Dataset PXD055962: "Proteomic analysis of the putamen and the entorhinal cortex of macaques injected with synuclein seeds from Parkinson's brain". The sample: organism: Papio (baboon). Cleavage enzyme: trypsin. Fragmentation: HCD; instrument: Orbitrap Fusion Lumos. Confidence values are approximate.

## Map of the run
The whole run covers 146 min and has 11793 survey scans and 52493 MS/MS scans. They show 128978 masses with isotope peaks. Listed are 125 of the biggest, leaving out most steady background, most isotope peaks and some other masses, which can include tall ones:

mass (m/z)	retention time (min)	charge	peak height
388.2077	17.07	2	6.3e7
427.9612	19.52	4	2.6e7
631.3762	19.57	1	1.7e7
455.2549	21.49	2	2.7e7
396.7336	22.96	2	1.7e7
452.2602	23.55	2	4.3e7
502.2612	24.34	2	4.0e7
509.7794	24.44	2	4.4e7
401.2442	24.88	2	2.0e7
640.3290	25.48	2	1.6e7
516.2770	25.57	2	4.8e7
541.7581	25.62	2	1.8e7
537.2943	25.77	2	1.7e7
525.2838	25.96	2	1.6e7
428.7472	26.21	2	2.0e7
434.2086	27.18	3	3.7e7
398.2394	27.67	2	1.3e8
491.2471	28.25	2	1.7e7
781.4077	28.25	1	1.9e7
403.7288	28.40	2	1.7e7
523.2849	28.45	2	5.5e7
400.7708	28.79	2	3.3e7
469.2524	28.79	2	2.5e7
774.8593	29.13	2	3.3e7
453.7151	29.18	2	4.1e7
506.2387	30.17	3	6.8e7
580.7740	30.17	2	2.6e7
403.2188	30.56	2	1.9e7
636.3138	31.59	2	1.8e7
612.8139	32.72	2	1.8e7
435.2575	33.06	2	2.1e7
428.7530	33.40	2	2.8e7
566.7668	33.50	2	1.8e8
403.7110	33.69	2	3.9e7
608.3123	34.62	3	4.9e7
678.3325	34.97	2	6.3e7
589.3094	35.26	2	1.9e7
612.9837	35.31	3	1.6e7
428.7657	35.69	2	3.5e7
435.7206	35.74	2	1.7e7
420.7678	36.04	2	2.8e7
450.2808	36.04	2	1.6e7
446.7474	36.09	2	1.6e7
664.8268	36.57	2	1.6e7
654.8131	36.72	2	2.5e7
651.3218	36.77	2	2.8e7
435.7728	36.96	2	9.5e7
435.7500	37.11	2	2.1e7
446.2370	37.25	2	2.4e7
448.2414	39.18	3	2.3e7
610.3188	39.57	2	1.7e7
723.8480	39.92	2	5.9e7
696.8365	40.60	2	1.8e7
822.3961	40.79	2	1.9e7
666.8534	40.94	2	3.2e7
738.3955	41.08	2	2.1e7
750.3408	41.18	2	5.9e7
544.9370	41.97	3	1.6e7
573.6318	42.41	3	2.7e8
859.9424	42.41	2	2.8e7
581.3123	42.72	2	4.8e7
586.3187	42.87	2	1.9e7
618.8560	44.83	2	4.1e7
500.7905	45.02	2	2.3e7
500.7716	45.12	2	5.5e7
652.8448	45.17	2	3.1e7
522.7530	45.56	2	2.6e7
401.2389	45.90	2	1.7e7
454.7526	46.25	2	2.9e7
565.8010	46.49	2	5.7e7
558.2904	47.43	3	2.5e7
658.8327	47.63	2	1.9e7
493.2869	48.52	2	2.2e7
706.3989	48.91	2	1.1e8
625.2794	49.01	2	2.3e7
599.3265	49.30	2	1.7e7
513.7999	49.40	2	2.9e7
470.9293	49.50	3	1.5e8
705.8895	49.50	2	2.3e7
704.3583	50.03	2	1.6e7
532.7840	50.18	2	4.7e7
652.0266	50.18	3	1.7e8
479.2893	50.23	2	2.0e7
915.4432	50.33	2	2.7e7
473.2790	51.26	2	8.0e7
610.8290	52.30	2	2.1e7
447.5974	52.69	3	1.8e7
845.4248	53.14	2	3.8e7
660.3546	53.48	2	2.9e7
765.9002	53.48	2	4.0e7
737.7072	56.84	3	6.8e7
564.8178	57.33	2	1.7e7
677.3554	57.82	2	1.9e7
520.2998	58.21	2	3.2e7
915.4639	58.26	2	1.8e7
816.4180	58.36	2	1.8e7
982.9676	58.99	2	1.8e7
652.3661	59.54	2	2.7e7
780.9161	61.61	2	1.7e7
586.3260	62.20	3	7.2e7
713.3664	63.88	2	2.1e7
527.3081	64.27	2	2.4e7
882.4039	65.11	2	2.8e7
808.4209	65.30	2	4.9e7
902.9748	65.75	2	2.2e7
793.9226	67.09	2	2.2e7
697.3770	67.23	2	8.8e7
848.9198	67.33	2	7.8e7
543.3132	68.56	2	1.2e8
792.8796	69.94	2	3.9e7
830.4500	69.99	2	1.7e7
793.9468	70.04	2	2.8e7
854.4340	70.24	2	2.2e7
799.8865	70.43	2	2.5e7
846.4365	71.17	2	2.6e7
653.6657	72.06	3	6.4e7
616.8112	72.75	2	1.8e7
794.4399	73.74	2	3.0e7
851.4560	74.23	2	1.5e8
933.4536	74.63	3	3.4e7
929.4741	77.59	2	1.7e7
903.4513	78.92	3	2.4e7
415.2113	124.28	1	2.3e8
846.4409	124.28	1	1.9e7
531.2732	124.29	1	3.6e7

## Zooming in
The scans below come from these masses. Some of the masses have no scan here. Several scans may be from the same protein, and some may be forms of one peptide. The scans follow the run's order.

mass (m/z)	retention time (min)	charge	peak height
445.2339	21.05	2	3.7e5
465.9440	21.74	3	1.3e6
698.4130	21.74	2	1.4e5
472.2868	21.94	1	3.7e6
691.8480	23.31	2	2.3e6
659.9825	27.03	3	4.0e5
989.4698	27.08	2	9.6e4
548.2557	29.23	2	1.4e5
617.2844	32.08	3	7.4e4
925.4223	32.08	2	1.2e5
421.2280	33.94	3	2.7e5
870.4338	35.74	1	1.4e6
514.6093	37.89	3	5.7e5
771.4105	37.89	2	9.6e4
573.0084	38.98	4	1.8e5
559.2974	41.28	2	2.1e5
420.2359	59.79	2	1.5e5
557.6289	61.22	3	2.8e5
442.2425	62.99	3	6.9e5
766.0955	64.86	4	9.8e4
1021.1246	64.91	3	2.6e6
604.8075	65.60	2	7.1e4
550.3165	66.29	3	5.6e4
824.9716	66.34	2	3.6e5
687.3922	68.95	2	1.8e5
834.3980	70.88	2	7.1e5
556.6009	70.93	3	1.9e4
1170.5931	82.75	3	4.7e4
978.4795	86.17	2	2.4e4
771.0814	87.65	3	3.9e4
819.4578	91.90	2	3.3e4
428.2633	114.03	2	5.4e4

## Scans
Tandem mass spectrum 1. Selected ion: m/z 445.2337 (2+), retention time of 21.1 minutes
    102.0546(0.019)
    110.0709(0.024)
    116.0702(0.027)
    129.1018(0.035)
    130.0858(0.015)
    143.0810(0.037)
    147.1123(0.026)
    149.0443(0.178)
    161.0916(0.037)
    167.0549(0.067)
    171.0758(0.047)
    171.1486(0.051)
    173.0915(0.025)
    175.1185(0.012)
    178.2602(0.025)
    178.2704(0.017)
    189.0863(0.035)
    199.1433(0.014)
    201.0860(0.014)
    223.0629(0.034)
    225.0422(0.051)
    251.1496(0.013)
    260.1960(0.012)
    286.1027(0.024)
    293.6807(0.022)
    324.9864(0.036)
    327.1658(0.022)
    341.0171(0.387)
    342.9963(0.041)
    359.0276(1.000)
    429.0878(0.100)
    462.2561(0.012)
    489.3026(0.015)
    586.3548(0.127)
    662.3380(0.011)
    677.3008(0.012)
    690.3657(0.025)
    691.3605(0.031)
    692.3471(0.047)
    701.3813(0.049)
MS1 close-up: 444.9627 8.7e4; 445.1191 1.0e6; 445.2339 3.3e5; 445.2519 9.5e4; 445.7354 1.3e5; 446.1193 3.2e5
Top hit: STDPTQIK, probability 0.90
Source protein: AP-3 complex subunit beta (AP3B2, A0A2I3N6W2, Papio anubis)
Labelled peaks: 147.1123 is y(1); 260.1960 is y(2); 489.3026 is y(4); 586.3548 is y(5); 293.6807 is y(5)²⁺; 701.3813 is y(6); 189.0863 is b(2); 129.1018 is y(1)-H2O; 130.0858 is y(1)-NH3; 171.0758 is b(2)-H2O; 286.1027 is b(3)-H2O; 161.0916 is a(2)

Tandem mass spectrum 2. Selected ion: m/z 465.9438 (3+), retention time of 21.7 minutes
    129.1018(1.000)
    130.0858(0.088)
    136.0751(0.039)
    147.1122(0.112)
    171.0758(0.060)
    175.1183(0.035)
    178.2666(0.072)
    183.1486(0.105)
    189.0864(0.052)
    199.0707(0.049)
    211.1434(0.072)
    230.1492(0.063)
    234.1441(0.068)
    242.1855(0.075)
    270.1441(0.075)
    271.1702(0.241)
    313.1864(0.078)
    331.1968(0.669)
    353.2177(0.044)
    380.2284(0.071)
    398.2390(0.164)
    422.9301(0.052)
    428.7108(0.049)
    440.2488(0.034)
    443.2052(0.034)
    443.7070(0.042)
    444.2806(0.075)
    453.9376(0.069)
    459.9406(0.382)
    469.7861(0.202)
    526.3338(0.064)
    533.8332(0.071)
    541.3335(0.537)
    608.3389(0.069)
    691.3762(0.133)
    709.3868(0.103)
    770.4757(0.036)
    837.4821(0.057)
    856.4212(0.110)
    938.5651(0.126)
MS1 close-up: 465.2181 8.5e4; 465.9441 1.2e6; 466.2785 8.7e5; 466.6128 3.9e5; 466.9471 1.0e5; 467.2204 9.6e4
Top hit: ESLKPATKPLPSK, probability 0.99
Source protein: Microtubule associated protein 1B (MAP1B, A0A096NBM8, Papio anubis)
Labelled peaks: 147.1122 is y(1); 234.1441 is y(2); 331.1968 is y(3); 444.2806 is y(4); 541.3335 is y(5); 271.1702 is y(5)²⁺; 770.4757 is y(7); 938.5651 is y(9); 469.7861 is y(9)²⁺; 533.8332 is y(10)²⁺; 422.9301 is y(12)³⁺; 129.1018 is y(1)-H2O; 130.0858 is y(1)-NH3; 313.1864 is y(3)-H2O; 199.0707 is b(2)-H2O; 440.2488 is b(4)-H2O; 608.3389 is b(6)-H2O; 709.3868 is b(7)-H2O; 837.4821 is b(8)-H2O; 189.0864 is a(2); 459.9406 is parent-H2O³⁺; 183.1486 is int. PL-CO; 211.1434 is int. PL; 230.1492 is int. TK; 242.1855 is int. LK; 270.1441 is int. PAT; 398.2390 is int. KPAT

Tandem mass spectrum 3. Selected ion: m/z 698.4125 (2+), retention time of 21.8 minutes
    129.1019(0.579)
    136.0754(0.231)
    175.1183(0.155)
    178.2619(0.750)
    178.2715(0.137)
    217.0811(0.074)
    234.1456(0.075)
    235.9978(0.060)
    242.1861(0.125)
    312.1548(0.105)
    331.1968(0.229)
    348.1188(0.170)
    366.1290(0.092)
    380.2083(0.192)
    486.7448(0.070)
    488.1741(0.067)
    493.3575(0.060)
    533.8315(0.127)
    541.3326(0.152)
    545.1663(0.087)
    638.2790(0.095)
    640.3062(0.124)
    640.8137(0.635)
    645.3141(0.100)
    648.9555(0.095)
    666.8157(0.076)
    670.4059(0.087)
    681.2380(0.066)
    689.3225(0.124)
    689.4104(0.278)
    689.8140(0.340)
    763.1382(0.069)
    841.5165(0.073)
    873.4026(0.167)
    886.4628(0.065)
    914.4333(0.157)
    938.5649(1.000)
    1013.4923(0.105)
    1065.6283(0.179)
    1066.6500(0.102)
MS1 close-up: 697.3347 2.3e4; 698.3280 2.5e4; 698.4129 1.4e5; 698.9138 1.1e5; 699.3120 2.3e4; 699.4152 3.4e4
Same neutral mass as scan 2, in a different charge state and at about the same time. Recurring here: that scan's y(2), y(3), y(5), y(9) and y(10)²⁺.
Top hit: ESLKPATKPLPSK, probability 0.99
Source protein: Microtubule associated protein 1B (MAP1B, A0A096NBM8, Papio anubis)
Labelled peaks: 234.1456 is y(2); 331.1968 is y(3); 541.3326 is y(5); 841.5165 is y(8); 938.5649 is y(9); 1066.6500 is y(10); 533.8315 is y(10)²⁺; 217.0811 is b(2); 1065.6283 is b(10); 129.1019 is y(1)-H2O; 312.1548 is b(3)-H2O; 689.4104 is parent-H2O²⁺

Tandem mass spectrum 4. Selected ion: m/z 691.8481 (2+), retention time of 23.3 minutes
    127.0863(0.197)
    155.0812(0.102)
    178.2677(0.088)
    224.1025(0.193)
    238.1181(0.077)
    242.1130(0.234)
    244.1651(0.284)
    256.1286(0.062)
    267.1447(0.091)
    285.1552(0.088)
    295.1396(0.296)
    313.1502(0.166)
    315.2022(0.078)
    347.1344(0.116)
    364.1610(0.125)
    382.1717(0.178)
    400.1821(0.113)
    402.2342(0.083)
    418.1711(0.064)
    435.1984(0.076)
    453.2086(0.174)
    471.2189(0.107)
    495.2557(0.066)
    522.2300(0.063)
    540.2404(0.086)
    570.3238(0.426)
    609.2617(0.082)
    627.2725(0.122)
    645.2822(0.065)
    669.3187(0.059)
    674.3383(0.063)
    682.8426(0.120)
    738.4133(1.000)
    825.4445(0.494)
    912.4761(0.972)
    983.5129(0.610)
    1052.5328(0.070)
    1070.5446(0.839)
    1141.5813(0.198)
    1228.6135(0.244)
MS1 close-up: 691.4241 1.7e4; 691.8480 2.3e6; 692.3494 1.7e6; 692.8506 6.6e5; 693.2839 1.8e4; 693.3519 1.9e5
Top hit: GPSASASSPAPASAPK, probability 0.99
Source protein: Neural cell adhesion molecule 1 (NCAM1, A0A2I3NI70, Papio anubis)
Labelled peaks: 244.1651 is y(2); 315.2022 is y(3); 402.2342 is y(4); 570.3238 is y(6); 738.4133 is y(8); 825.4445 is y(9); 912.4761 is y(10); 983.5129 is y(11); 1070.5446 is y(12); 1141.5813 is y(13); 1228.6135 is y(14); 155.0812 is b(2); 242.1130 is b(3); 313.1502 is b(4); 400.1821 is b(5); 471.2189 is b(6); 645.2822 is b(8); 1052.5328 is y(12)-H2O; 224.1025 is b(3)-H2O; 295.1396 is b(4)-H2O; 382.1717 is b(5)-H2O; 453.2086 is b(6)-H2O; 540.2404 is b(7)-H2O; 627.2725 is b(8)-H2O; 127.0863 is a(2); 285.1552 is a(4); 682.8426 is parent-H2O²⁺; 238.1181 is int. PSA-H2O; 256.1286 is int. PSA; 495.2557 is int. PAPASA

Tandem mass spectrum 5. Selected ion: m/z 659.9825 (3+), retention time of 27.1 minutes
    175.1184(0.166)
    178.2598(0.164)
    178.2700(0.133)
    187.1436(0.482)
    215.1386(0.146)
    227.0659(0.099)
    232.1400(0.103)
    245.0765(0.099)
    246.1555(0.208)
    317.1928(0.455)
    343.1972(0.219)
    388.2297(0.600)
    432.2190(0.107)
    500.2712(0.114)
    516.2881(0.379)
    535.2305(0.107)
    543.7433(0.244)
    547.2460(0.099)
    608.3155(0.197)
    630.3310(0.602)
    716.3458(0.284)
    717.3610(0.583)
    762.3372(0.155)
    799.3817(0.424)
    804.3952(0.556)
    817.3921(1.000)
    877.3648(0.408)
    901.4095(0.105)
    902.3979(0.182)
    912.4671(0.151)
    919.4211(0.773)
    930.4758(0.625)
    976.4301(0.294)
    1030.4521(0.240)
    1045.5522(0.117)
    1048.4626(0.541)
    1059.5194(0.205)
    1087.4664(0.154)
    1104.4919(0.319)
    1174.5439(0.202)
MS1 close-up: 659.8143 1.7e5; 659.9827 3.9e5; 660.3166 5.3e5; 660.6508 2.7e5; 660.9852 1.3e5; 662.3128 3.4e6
Top hit: KIEESETIEDSSNQAAAR, probability 0.99
Source protein: Oxidation resistance protein 1 (OXR1, A0A2I3N8P9, Papio anubis)
Labelled peaks: 175.1184 is y(1); 246.1555 is y(2); 317.1928 is y(3); 388.2297 is y(4); 516.2881 is y(5); 630.3310 is y(6); 717.3610 is y(7); 804.3952 is y(8); 919.4211 is y(9); 1048.4626 is y(10); 500.2712 is b(4); 716.3458 is b(6); 817.3921 is b(7); 930.4758 is b(8); 1059.5194 is b(9); 1174.5439 is b(10); 901.4095 is y(9)-H2O; 1030.4521 is y(10)-H2O; 799.3817 is b(7)-H2O; 912.4671 is b(8)-H2O; 227.0659 is int. ED-H2O; 245.0765 is int. ED
Probably co-isolated: TIQVDNTDAEGR (2+), giving 215.1386 is b(2); 232.1400 is y(2); 343.1972 is b(3); 432.2190 is y(4); 547.2460 is y(5); 762.3372 is y(7); 877.3648 is y(8); 976.4301 is y(9); 1104.4919 is y(10)

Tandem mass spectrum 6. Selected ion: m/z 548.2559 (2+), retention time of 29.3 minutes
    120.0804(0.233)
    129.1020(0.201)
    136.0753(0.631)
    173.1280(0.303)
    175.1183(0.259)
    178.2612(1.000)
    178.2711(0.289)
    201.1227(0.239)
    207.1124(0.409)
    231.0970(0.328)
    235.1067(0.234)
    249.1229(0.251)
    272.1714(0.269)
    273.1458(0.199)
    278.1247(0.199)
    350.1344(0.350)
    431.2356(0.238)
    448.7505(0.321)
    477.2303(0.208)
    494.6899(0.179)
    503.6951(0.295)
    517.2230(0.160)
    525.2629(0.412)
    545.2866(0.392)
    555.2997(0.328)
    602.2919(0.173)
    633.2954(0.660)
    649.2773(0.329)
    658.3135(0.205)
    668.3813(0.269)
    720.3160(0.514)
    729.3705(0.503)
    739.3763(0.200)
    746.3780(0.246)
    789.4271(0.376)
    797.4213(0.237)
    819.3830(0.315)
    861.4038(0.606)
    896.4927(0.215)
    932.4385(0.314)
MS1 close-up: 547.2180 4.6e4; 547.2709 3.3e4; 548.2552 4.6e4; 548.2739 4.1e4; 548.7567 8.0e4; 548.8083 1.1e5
Top hit: YADLSDAANR, probability 0.99
Source protein: Vimentin (PRPH, A0A8I5N7Q4, Papio anubis)
Labelled peaks: 175.1183 is y(1); 431.2356 is y(4); 633.2954 is y(6); 746.3780 is y(7); 861.4038 is y(8); 932.4385 is y(9); 235.1067 is b(2); 350.1344 is b(3); 207.1124 is a(2); 136.0753 is immonium Y

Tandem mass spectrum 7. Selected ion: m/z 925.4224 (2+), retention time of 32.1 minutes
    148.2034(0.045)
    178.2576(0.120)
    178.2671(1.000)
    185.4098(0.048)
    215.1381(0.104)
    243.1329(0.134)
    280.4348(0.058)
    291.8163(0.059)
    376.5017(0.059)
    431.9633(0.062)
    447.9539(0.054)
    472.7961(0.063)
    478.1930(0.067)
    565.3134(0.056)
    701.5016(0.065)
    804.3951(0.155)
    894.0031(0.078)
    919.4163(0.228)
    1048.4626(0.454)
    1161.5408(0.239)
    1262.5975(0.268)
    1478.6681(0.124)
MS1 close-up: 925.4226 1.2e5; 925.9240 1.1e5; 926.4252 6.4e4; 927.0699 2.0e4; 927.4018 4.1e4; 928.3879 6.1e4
Against scan 5, this peptide measures about 128.10 Da lighter. The peaks in common include scan 5's y(8), y(9) and y(10).
Top hit: IEESETIEDSSNQAAAR, probability 0.90
Source protein: Oxidation resistance protein 1 (OXR1, A0A2I3N8P9, Papio anubis)
Labelled peaks: 804.3951 is y(8); 919.4163 is y(9); 1048.4626 is y(10); 1161.5408 is y(11); 1262.5975 is y(12); 1478.6681 is y(14); 243.1329 is b(2); 215.1381 is a(2)

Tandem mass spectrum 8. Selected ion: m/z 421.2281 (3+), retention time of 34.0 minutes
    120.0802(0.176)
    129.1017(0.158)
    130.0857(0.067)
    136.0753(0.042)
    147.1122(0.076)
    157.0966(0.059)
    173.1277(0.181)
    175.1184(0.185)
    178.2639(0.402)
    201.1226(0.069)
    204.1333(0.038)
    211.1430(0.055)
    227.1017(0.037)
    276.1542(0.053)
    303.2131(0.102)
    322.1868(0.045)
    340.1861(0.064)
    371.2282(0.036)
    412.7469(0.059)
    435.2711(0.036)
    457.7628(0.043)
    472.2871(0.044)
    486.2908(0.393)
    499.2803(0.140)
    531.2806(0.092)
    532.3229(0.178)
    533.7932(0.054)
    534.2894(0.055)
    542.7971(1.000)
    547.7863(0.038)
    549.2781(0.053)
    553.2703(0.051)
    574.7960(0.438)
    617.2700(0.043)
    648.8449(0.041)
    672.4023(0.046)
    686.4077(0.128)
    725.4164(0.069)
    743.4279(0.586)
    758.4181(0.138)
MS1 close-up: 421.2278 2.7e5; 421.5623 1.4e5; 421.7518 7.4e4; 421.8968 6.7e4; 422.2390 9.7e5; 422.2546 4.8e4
Top hit: LSM(+15.99)RPEPLFR, probability 0.99
Source protein: Microtubule associated protein 1B (MAP1B, A0A096NBM8, Papio anubis)
Labelled peaks: 175.1184 is y(1); 322.1868 is y(2); 435.2711 is y(3); 532.3229 is y(4); 758.4181 is y(6); 457.7628 is y(7)²⁺; 531.2806 is y(8)²⁺; 574.7960 is y(9)²⁺; 201.1226 is b(2); 499.2803 is y(8)-CH4SO²⁺; 542.7971 is y(9)-CH4SO²⁺; 173.1277 is a(2); 340.1861 is int. EPL; 120.0802 is immonium F

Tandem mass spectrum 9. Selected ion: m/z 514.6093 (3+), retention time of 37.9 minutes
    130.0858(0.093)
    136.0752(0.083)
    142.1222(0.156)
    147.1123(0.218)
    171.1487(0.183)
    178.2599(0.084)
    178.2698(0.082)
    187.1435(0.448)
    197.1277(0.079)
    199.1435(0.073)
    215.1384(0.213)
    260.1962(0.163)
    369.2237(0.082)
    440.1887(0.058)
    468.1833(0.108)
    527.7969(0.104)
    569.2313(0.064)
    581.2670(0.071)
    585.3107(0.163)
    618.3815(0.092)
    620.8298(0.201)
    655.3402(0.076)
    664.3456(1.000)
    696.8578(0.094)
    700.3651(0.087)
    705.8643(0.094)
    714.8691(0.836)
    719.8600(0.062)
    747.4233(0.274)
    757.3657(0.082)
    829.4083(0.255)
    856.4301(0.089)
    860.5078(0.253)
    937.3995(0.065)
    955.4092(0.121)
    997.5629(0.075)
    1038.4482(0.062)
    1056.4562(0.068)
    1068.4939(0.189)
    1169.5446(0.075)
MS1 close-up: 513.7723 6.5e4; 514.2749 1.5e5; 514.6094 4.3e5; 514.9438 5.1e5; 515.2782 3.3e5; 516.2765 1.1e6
Top hit: ITSADGHIESSALLK, probability 0.99
Source protein: Oxidation resistance protein 1 (OXR1, A0A2I3N8P9, Papio anubis)
Labelled peaks: 147.1123 is y(1); 260.1962 is y(2); 187.1435 is y(3)²⁺; 618.3815 is y(6); 747.4233 is y(7); 860.5078 is y(8); 997.5629 is y(9); 527.7969 is y(10)²⁺; 585.3107 is y(11)²⁺; 620.8298 is y(12)²⁺; 664.3456 is y(13)²⁺; 714.8691 is y(14)²⁺; 215.1384 is b(2); 1169.5446 is b(12); 130.0858 is y(1)-NH3; 655.3402 is y(13)-H2O²⁺; 705.8643 is y(14)-H2O²⁺; 197.1277 is b(2)-H2O

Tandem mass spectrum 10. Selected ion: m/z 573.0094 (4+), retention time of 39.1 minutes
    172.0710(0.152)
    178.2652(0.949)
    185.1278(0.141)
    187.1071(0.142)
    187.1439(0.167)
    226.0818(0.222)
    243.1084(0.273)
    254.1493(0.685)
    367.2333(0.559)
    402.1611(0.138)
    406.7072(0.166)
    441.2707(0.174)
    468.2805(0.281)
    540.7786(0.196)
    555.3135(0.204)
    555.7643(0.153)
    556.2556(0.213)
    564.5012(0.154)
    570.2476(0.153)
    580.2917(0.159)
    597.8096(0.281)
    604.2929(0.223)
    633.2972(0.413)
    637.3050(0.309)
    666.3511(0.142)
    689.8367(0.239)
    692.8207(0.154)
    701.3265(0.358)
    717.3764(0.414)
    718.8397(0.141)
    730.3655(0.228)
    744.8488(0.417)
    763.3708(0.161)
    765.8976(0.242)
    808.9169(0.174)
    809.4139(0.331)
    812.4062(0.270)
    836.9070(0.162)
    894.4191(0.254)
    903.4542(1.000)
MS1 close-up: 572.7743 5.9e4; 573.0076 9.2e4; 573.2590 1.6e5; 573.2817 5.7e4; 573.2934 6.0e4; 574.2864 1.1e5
Top hit: GNSDQDFFLHENSLHQEGSK, probability 0.90
Source protein: Oxidation resistance protein 1 (OXR1, A0A2I3N8P9, Papio anubis)
Labelled peaks: 633.2972 is y(11)²⁺; 689.8367 is y(12)²⁺; 763.3708 is y(13)²⁺; 836.9070 is y(14)²⁺; 894.4191 is y(15)²⁺; 172.0710 is b(2); 555.7643 is y(10)-H2O²⁺; 556.2556 is y(10)-NH3²⁺

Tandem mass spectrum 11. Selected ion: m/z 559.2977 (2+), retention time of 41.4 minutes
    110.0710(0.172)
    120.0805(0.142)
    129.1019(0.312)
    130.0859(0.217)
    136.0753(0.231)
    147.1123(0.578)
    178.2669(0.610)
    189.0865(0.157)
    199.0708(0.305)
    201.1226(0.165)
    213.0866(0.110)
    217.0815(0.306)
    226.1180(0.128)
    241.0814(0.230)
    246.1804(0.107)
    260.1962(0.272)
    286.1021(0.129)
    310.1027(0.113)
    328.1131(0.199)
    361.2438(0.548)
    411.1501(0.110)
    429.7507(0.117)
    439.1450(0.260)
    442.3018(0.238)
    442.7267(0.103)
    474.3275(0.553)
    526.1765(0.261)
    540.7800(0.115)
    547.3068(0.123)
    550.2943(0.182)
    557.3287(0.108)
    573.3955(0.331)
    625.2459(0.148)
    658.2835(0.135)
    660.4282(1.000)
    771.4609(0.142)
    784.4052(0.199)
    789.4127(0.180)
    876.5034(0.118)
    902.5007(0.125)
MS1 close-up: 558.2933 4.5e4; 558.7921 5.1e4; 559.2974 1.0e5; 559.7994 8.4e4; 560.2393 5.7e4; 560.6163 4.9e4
Top hit: QSLTMDPVVK, probability 0.99
Source protein: Heat shock 70 kDa protein 4 (HSPA4, A0A2I3MR44, Papio anubis)
Labelled peaks: 147.1123 is y(1); 246.1804 is y(2); 442.3018 is y(4); 557.3287 is y(5); 789.4127 is y(7); 902.5007 is y(8); 129.1019 is y(1)-H2O; 130.0859 is y(1)-NH3; 199.0708 is b(2)-NH3; 658.2835 is b(6)-H2O; 550.2943 is parent-H2O²⁺

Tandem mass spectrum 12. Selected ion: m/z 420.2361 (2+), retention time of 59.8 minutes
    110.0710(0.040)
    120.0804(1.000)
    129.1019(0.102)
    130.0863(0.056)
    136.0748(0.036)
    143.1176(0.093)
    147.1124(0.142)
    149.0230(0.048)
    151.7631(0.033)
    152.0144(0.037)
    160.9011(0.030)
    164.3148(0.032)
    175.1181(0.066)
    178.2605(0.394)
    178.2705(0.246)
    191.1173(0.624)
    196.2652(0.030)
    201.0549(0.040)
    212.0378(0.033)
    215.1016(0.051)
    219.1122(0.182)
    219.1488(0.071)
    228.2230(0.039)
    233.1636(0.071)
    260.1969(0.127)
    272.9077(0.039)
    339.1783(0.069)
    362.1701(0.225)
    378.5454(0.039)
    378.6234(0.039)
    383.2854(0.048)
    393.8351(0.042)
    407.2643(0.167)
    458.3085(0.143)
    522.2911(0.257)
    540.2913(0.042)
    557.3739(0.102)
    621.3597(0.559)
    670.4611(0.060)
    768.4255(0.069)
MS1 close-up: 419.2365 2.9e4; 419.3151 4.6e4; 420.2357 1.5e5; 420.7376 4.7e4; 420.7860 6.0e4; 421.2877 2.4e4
Top hit: AFVDFLK, probability 0.99
Source protein: Complement component 1 Q subcomponent-binding protein, mitochondrial (C1QBP, A0A2I3MR67, Papio anubis)
Labelled peaks: 147.1124 is y(1); 260.1969 is y(2); 407.2643 is y(3); 522.2911 is y(4); 621.3597 is y(5); 768.4255 is y(6); 219.1122 is b(2); 129.1019 is y(1)-H2O; 130.0863 is y(1)-NH3; 191.1173 is a(2); 215.1016 is int. VD; 362.1701 is int. FVD; 120.0804 is immonium F

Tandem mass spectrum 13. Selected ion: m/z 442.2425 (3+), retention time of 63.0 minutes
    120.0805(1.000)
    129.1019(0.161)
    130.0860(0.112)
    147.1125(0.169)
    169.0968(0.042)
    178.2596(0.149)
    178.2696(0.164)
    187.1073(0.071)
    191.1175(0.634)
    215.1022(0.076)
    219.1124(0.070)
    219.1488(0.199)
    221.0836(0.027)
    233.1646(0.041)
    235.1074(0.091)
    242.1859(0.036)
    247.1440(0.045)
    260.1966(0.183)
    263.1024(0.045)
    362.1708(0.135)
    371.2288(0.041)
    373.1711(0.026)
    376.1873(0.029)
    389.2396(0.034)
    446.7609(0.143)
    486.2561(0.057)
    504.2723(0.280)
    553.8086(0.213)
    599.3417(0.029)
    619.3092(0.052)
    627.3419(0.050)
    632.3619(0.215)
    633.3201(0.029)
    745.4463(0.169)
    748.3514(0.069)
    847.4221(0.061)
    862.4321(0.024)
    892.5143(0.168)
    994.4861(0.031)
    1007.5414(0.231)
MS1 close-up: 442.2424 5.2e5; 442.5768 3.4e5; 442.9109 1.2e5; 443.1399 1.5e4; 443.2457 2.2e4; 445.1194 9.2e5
Compared with scan 12, this peptide measures about 485.25 Da heavier. The peaks in common include scan 12's b(2), y(1) and y(2). Moved by the same mass: scan 12's y(3) to 892.5143 (y(7) here), y(4) to 1007.5414 (y(8) here).
Top hit: AFVDFLKDEIK, probability 0.99
Source protein: Complement component 1 Q subcomponent-binding protein, mitochondrial (C1QBP, A0A2I3MR67, Papio anubis)
Labelled peaks: 147.1125 is y(1); 260.1966 is y(2); 389.2396 is y(3); 632.3619 is y(5); 745.4463 is y(6); 892.5143 is y(7); 446.7609 is y(7)²⁺; 1007.5414 is y(8); 553.8086 is y(9)²⁺; 627.3419 is y(10)²⁺; 219.1124 is b(2); 129.1019 is y(1)-H2O; 130.0860 is y(1)-NH3; 242.1859 is y(2)-H2O; 371.2288 is y(3)-H2O; 486.2561 is y(4)-H2O; 191.1175 is a(2); 187.1073 is int. VD-CO; 215.1022 is int. VD; 219.1488 is int. FV-CO; 235.1074 is int. DF-CO; 247.1440 is int. FV; 263.1024 is int. DF; 362.1708 is int. FVD; 373.1711 is int. KDE; 376.1873 is int. DFL; 120.0805 is immonium F

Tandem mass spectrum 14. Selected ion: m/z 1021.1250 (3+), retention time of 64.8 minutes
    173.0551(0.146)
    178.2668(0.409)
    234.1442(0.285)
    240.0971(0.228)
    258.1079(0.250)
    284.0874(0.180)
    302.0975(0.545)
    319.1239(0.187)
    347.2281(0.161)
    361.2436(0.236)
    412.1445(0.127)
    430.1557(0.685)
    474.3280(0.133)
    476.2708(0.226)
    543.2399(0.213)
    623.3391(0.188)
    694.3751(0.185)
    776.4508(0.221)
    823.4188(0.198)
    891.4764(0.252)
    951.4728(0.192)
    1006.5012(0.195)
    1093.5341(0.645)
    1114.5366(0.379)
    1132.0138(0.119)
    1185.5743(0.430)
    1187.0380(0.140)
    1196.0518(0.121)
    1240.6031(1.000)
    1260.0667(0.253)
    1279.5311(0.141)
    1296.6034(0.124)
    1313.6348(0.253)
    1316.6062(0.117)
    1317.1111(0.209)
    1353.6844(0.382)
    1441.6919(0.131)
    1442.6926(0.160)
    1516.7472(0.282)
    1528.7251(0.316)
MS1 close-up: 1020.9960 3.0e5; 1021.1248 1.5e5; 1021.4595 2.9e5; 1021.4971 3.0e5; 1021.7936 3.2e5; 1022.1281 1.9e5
Top hit: DGEQIEQEEDDEKYIFSDDSSQLTIK, probability 0.99
Source protein: Neural cell adhesion molecule 1 (NCAM1, A0A2I3NI70, Papio anubis)
Labelled peaks: 361.2436 is y(3); 474.3280 is y(4); 776.4508 is y(7); 891.4764 is y(8); 1006.5012 is y(9); 1093.5341 is y(10); 1240.6031 is y(11); 1353.6844 is y(12); 1516.7472 is y(13); 1260.0667 is y(21)²⁺; 1316.6062 is y(22)²⁺; 173.0551 is b(2); 302.0975 is b(3); 430.1557 is b(4); 543.2399 is b(5); 1187.0380 is y(20)-NH3²⁺; 284.0874 is b(3)-H2O; 412.1445 is b(4)-H2O; 240.0971 is int. EQ-H2O; 258.1079 is int. EQ; 1317.1111 is y(22)²⁺ 13C
Probably co-isolated: GIVDQSQQAYQEAFEISK (2+), giving 234.1442 is y(2); 347.2281 is y(3); 476.2708 is y(4); 623.3391 is y(5); 694.3751 is y(6); 823.4188 is y(7); 951.4728 is y(8); 1114.5366 is y(9); 1185.5743 is y(10); 1313.6348 is y(11); 1441.6919 is y(12); 1528.7251 is y(13)

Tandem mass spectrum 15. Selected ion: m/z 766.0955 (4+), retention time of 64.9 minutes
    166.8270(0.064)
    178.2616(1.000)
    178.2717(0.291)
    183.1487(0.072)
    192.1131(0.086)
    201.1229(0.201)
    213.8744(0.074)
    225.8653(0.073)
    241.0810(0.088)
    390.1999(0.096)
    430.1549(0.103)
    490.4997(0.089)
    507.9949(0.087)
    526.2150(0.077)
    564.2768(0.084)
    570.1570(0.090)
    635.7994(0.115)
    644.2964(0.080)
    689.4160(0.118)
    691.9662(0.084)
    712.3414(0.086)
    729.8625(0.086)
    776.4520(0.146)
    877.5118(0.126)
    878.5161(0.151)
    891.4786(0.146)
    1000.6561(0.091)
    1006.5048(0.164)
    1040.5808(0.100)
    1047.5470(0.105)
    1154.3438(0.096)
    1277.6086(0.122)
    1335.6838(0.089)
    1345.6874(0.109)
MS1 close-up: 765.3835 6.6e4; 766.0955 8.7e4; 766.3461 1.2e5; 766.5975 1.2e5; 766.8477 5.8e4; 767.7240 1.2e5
Same neutral mass as scan 14, at another charge and at about the same time. The peaks in common include scan 14's b(4), y(7), y(8) and y(9).
Top hit: DGEQIEQEEDDEKYIFSDDSSQLTIK, probability 0.60
Source protein: Neural cell adhesion molecule 1 (NCAM1, A0A2I3NI70, Papio anubis), if the peptide is right
Labelled peaks: 689.4160 is y(6); 776.4520 is y(7); 891.4786 is y(8); 1006.5048 is y(9); 430.1549 is b(4); 1335.6838 is y(12)-H2O; 526.2150 is b(5)-NH3

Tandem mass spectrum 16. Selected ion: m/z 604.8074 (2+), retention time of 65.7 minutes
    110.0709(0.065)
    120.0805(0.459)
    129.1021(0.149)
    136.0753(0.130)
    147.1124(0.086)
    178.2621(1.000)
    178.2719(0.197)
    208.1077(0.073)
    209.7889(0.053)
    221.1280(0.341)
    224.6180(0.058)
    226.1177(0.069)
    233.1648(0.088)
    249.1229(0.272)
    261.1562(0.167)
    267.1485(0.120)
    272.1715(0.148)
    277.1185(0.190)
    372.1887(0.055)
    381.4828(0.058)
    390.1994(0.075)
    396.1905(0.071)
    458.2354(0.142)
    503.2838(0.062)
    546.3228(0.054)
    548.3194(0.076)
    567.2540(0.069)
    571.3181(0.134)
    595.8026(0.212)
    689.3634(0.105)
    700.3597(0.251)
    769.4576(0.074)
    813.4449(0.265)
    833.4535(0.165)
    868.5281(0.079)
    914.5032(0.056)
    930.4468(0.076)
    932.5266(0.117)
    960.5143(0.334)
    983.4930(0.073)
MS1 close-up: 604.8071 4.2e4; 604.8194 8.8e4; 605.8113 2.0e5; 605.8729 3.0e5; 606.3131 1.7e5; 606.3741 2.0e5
Top hit: QPFFWLENK, probability 0.99
Source protein: Protein-tyrosine kinase 2-beta (PTK2B, A0A2I3MDU3, Papio anubis)
Labelled peaks: 147.1124 is y(1); 261.1562 is y(2); 390.1994 is y(3); 503.2838 is y(4); 689.3634 is y(5); 983.4930 is y(7); 226.1177 is b(2); 129.1021 is y(1)-H2O; 372.1887 is y(3)-H2O; 208.1077 is b(2)-H2O; 930.4468 is b(7)-H2O; 595.8026 is parent-H2O²⁺; 120.0805 is immonium F
Probably co-isolated: TFFLEIGEPR (2+), giving 249.1229 is b(2); 272.1715 is y(2); 396.1905 is b(3); 458.2354 is y(4); 571.3181 is y(5); 700.3597 is y(6); 813.4449 is y(7); 960.5143 is y(8)

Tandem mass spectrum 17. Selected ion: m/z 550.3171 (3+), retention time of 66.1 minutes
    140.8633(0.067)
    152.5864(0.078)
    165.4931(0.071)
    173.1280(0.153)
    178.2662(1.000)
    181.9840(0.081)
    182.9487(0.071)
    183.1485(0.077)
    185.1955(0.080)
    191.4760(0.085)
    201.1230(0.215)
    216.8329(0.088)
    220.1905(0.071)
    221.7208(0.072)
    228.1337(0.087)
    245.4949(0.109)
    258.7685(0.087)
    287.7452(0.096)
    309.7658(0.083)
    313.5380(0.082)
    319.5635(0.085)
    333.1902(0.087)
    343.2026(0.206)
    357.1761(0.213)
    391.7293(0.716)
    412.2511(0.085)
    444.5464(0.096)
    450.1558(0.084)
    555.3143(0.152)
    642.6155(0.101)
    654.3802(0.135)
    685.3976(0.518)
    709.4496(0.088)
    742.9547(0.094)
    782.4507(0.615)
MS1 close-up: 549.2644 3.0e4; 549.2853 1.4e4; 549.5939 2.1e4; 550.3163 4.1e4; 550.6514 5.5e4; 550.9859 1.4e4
Top hit: DIQVVVNVPPTIQAR, probability 0.90
Source protein: Neural cell adhesion molecule 1 (NCAM1, A0A2I3NI70, Papio anubis)
Labelled peaks: 685.3976 is y(6); 343.2026 is y(6)²⁺; 782.4507 is y(7); 391.7293 is y(7)²⁺; 357.1761 is b(3); 555.3143 is b(5); 654.3802 is b(6); 201.1230 is a(2); 228.1337 is int. QV

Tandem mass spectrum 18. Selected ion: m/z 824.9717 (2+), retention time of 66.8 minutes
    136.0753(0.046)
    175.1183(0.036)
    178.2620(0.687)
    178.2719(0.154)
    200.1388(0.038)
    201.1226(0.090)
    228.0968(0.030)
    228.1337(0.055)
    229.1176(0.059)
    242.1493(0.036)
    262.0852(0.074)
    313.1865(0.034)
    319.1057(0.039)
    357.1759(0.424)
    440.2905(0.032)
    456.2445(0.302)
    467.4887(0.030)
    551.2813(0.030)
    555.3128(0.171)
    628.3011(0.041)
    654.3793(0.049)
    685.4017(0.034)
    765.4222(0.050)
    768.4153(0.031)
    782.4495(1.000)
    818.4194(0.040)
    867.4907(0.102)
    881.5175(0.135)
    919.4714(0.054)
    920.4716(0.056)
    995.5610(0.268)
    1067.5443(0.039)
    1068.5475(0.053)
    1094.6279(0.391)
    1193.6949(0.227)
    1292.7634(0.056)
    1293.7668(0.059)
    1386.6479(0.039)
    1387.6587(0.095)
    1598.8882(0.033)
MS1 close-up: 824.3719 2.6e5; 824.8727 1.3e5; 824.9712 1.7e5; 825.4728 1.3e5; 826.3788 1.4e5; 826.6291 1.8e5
Same neutral mass as scan 17, in a different charge state. Recurring here: that scan's b(3), b(5), b(6), y(6) and y(7).
Top hit: DIQVVVNVPPTIQAR, probability 0.99
Source protein: Neural cell adhesion molecule 1 (NCAM1, A0A2I3NI70, Papio anubis)
Labelled peaks: 175.1183 is y(1); 685.4017 is y(6); 782.4495 is y(7); 881.5175 is y(8); 995.5610 is y(9); 1094.6279 is y(10); 1193.6949 is y(11); 1292.7634 is y(12); 229.1176 is b(2); 357.1759 is b(3); 456.2445 is b(4); 555.3128 is b(5); 654.3793 is b(6); 768.4153 is b(7); 867.4907 is b(8); 765.4222 is y(7)-NH3; 201.1226 is a(2); 200.1388 is int. QV-CO; 228.1337 is int. QV; 242.1493 is int. IQ; 313.1865 is int. VVN; 1293.7668 is y(12) 13C

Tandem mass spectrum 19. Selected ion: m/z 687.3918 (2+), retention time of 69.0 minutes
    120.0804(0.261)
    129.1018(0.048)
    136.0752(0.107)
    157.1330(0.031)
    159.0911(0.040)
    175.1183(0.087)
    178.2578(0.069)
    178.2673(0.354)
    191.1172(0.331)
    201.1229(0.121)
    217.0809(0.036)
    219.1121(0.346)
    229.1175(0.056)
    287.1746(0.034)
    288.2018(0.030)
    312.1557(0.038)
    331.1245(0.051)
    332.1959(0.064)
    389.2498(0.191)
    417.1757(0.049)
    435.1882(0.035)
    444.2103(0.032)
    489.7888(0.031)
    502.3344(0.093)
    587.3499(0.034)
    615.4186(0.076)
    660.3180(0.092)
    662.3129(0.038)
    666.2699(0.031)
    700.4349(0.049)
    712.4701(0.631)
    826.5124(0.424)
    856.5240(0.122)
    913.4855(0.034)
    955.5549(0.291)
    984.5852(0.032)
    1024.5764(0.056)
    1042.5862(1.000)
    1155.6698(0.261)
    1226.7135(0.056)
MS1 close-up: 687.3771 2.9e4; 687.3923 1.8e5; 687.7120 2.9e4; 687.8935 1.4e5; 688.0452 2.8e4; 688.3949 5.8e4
Top hit: FAISENPLITLR, probability 0.99
Source protein: ADAM metallopeptidase domain 22 (ADAM22, A0A2I3M499, Papio anubis)
Labelled peaks: 175.1183 is y(1); 288.2018 is y(2); 389.2498 is y(3); 502.3344 is y(4); 615.4186 is y(5); 712.4701 is y(6); 826.5124 is y(7); 955.5549 is y(8); 1042.5862 is y(9); 1155.6698 is y(10); 1226.7135 is y(11); 219.1121 is b(2); 332.1959 is b(3); 662.3129 is b(6); 1024.5764 is y(9)-H2O; 191.1172 is a(2); 201.1229 is int. IS; 217.0809 is int. SE; 331.1245 is int. SEN; 444.2103 is int. ISEN; 120.0804 is immonium F

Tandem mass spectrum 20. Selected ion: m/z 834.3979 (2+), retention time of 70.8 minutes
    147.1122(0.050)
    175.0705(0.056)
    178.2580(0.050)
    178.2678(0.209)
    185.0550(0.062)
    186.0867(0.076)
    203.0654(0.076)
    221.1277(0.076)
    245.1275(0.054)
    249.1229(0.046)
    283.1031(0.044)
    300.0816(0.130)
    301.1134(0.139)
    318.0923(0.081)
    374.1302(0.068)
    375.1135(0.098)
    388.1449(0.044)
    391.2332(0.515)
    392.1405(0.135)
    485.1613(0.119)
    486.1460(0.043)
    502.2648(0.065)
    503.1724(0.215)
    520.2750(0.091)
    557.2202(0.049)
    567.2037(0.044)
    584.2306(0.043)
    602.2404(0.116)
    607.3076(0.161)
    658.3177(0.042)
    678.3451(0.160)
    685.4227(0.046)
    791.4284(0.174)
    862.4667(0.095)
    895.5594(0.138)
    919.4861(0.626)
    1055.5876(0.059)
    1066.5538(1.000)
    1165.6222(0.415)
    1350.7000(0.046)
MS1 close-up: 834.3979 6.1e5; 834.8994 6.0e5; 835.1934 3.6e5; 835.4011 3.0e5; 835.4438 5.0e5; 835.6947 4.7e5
Top hit: DSDGQVFGALASEPFK, probability 0.99
Source protein: Oxidation resistance protein 1 (OXR1, A0A2I3N8P9, Papio anubis)
Labelled peaks: 147.1122 is y(1); 391.2332 is y(3); 520.2750 is y(4); 607.3076 is y(5); 678.3451 is y(6); 791.4284 is y(7); 862.4667 is y(8); 919.4861 is y(9); 1066.5538 is y(10); 1165.6222 is y(11); 1350.7000 is y(13); 203.0654 is b(2); 318.0923 is b(3); 375.1135 is b(4); 503.1724 is b(5); 602.2404 is b(6); 502.2648 is y(4)-H2O; 185.0550 is b(2)-H2O; 300.0816 is b(3)-H2O; 485.1613 is b(5)-H2O; 486.1460 is b(5)-NH3; 584.2306 is b(6)-H2O; 175.0705 is a(2); 186.0867 is int. GQ; 245.1275 is int. PF; 301.1134 is int. DGQ; 388.1449 is int. SDGQ

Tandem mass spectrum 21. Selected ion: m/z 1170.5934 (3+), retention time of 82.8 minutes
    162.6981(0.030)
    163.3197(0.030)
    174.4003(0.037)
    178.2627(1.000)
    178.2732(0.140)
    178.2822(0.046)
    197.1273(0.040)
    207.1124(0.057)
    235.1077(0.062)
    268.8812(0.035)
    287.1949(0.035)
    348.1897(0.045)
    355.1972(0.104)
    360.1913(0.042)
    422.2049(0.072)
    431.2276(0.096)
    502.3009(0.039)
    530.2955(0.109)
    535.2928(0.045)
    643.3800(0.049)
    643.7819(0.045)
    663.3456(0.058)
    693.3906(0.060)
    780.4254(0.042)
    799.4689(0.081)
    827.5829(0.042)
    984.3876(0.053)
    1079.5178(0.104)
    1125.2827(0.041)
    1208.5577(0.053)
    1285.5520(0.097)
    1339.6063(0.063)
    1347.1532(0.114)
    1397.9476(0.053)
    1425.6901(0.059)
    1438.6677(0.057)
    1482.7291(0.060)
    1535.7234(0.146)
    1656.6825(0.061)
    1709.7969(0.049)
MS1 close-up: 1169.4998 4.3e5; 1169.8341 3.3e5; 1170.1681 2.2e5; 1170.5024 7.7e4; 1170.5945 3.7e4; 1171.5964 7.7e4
Top hit: AYLTVLGVPEKPQISGFSSPVMEGDLMQLTC(+71.04)K, probability 0.40
Source protein: Cell adhesion molecule 2 (CADM2, A0A096N1T6, Papio anubis), if the peptide is right
Labelled peaks: 422.2049 is y(3); 535.2928 is y(4); 663.3456 is y(5); 1079.5178 is y(9); 1208.5577 is y(10); 1339.6063 is y(11); 1438.6677 is y(12); 1535.7234 is y(13); 1709.7969 is y(15); 1347.1532 is y(24)²⁺; 235.1077 is b(2); 348.1897 is b(3); 431.2276 is b(4)-H2O; 530.2955 is b(5)-H2O; 643.3800 is b(6)-H2O; 799.4689 is b(8)-H2O; 207.1124 is a(2); 355.1972 is int. PEK; 693.3906 is int. PEKPQI

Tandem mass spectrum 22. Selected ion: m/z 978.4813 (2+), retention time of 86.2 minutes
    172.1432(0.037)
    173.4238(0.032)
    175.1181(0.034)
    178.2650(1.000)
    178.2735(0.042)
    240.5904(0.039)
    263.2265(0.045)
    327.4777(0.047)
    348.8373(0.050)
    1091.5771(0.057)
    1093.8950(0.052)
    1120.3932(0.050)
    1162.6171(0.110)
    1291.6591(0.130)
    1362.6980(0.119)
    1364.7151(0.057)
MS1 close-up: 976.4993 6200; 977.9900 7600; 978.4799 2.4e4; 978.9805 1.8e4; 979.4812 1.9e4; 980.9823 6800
Top hit: LDFSMAEALNQEFLATR, probability 0.90
Source protein: Vimentin (PRPH, A0A8I5N7Q4, Papio anubis)
Labelled peaks: 175.1181 is y(1); 1091.5771 is y(9); 1162.6171 is y(10); 1291.6591 is y(11); 1362.6980 is y(12)

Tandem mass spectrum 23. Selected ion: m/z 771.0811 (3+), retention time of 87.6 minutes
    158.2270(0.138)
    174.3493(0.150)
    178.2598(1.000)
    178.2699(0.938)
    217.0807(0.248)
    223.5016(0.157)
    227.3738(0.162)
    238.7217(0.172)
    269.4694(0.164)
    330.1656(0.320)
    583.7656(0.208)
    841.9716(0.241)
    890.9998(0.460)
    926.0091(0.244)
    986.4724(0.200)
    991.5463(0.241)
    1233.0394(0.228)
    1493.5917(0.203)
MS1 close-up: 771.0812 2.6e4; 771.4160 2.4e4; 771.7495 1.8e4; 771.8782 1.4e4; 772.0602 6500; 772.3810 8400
Top hit: TDLMAVTLAQSLAHNIGIISDK, probability 0.60
Source protein: ADAM metallopeptidase domain 22 (ADAM22, A0A2I3M499, Papio anubis), if the peptide is right
Labelled peaks: 926.0091 is y(18)²⁺; 991.5463 is y(19)²⁺; 217.0807 is b(2); 330.1656 is b(3)

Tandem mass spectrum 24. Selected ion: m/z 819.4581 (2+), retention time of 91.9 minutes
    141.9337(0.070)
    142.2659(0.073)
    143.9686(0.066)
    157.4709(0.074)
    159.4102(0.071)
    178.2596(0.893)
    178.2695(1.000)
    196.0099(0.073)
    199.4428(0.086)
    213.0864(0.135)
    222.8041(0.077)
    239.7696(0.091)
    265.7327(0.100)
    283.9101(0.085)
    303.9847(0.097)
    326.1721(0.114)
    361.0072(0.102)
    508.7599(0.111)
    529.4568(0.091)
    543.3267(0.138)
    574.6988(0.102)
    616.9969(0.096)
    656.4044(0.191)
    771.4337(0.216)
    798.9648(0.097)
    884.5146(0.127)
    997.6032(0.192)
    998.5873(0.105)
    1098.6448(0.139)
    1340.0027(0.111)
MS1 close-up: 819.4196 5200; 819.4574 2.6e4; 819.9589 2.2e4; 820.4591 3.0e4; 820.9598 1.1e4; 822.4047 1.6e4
Top hit: DVPDLTLIDLPGITR, probability 0.90
Source protein: MX dynamin like GTPase 1 (MX1, A0A096NIX7, Papio anubis)
Labelled peaks: 543.3267 is y(5); 656.4044 is y(6); 771.4337 is y(7); 884.5146 is y(8); 997.6032 is y(9); 1098.6448 is y(10); 326.1721 is int. PDL

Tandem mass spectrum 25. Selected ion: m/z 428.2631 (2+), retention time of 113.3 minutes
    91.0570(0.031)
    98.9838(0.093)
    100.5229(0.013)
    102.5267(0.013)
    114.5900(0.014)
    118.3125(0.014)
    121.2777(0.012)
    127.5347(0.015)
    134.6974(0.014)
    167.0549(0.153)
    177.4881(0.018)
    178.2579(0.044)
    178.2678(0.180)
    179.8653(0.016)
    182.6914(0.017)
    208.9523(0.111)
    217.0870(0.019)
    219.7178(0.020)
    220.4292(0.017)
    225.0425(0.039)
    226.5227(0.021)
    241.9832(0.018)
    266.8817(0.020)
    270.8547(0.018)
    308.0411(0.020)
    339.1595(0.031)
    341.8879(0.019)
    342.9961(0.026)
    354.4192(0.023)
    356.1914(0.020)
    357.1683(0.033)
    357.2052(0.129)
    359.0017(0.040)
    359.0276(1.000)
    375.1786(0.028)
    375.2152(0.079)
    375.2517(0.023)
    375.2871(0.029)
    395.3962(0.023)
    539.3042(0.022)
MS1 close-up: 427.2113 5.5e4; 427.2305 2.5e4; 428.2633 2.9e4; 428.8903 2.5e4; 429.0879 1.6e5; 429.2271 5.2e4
Top hit: RPWVLGK, probability 0.60
Source protein: RB1-inducible coiled-coil protein 1 (RB1CC1, A0A2I3MSA7, Papio anubis), if the peptide is right
Labelled peaks: 539.3042 is b(4)

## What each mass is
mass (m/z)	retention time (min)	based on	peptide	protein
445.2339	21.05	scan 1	STDPTQIK	AP3B2
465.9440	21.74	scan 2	ESLKPATKPLPSK	MAP1B
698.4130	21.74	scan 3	ESLKPATKPLPSK	MAP1B
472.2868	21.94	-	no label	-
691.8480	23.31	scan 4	GPSASASSPAPASAPK	NCAM1
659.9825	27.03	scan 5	KIEESETIEDSSNQAAAR	OXR1
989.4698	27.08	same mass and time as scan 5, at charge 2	KIEESETIEDSSNQAAAR	OXR1
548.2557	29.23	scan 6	YADLSDAANR	PRPH
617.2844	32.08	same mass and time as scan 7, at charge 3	IEESETIEDSSNQAAAR	OXR1
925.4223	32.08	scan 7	IEESETIEDSSNQAAAR	OXR1
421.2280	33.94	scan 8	LSM(+15.99)RPEPLFR	MAP1B
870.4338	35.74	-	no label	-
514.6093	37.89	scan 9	ITSADGHIESSALLK	OXR1
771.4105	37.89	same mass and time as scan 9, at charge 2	ITSADGHIESSALLK	OXR1
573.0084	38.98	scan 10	GNSDQDFFLHENSLHQEGSK	OXR1
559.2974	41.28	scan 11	QSLTMDPVVK	HSPA4
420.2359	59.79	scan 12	AFVDFLK	C1QBP
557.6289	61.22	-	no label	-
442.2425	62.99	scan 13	AFVDFLKDEIK	C1QBP
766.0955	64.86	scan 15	DGEQIEQEEDDEKYIFSDDSSQLTIK (uncertain)	NCAM1, if the peptide is right
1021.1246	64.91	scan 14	DGEQIEQEEDDEKYIFSDDSSQLTIK	NCAM1
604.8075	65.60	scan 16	QPFFWLENK	PTK2B
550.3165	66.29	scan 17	DIQVVVNVPPTIQAR	NCAM1
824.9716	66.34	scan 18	DIQVVVNVPPTIQAR	NCAM1
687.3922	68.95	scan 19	FAISENPLITLR	ADAM22
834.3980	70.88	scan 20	DSDGQVFGALASEPFK	OXR1
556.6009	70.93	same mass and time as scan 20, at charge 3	DSDGQVFGALASEPFK	OXR1
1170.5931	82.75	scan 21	AYLTVLGVPEKPQISGFSSPVMEGDLMQLTC(+71.04)K (only a guess)	CADM2, if the peptide is right
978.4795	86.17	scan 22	LDFSMAEALNQEFLATR	PRPH
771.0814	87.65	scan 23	TDLMAVTLAQSLAHNIGIISDK (uncertain)	ADAM22, if the peptide is right
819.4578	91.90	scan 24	DVPDLTLIDLPGITR	MX1
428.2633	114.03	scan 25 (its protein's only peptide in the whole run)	RPWVLGK (uncertain)	RB1CC1, if the peptide is right (rests on one peptide)

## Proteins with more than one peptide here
- Scans 2, 3 and 8: 2 peptides of Microtubule associated protein 1B (MAP1B, A0A096NBM8, Papio anubis). These scans cover residues 507-516 and 659-671 of its 2584 residues.
- Scans 4, 14, 17 and 18: 3 peptides of Neural cell adhesion molecule 1 (NCAM1, A0A2I3NI70, Papio anubis). These scans cover residues 256-270, 303-328 and 947-962 of its 1187 residues. Scan 15 may belong here too.
- Scans 5, 7, 9, 10 and 20: 5 peptides of Oxidation resistance protein 1 (OXR1, A0A2I3N8P9, Papio anubis). These scans cover residues 446-465, 533-547, 632-649 and 768-783 of its 873 residues.
- Scans 6 and 22: 2 peptides of Vimentin (PRPH, A0A8I5N7Q4, Papio anubis). These scans cover residues 78-94 and 291-300 of its 481 residues.
- Scans 12 and 13: 2 peptides of Complement component 1 Q subcomponent-binding protein, mitochondrial (C1QBP, A0A2I3MR67, Papio anubis). These scans cover residues 81-91 of its 282 residues.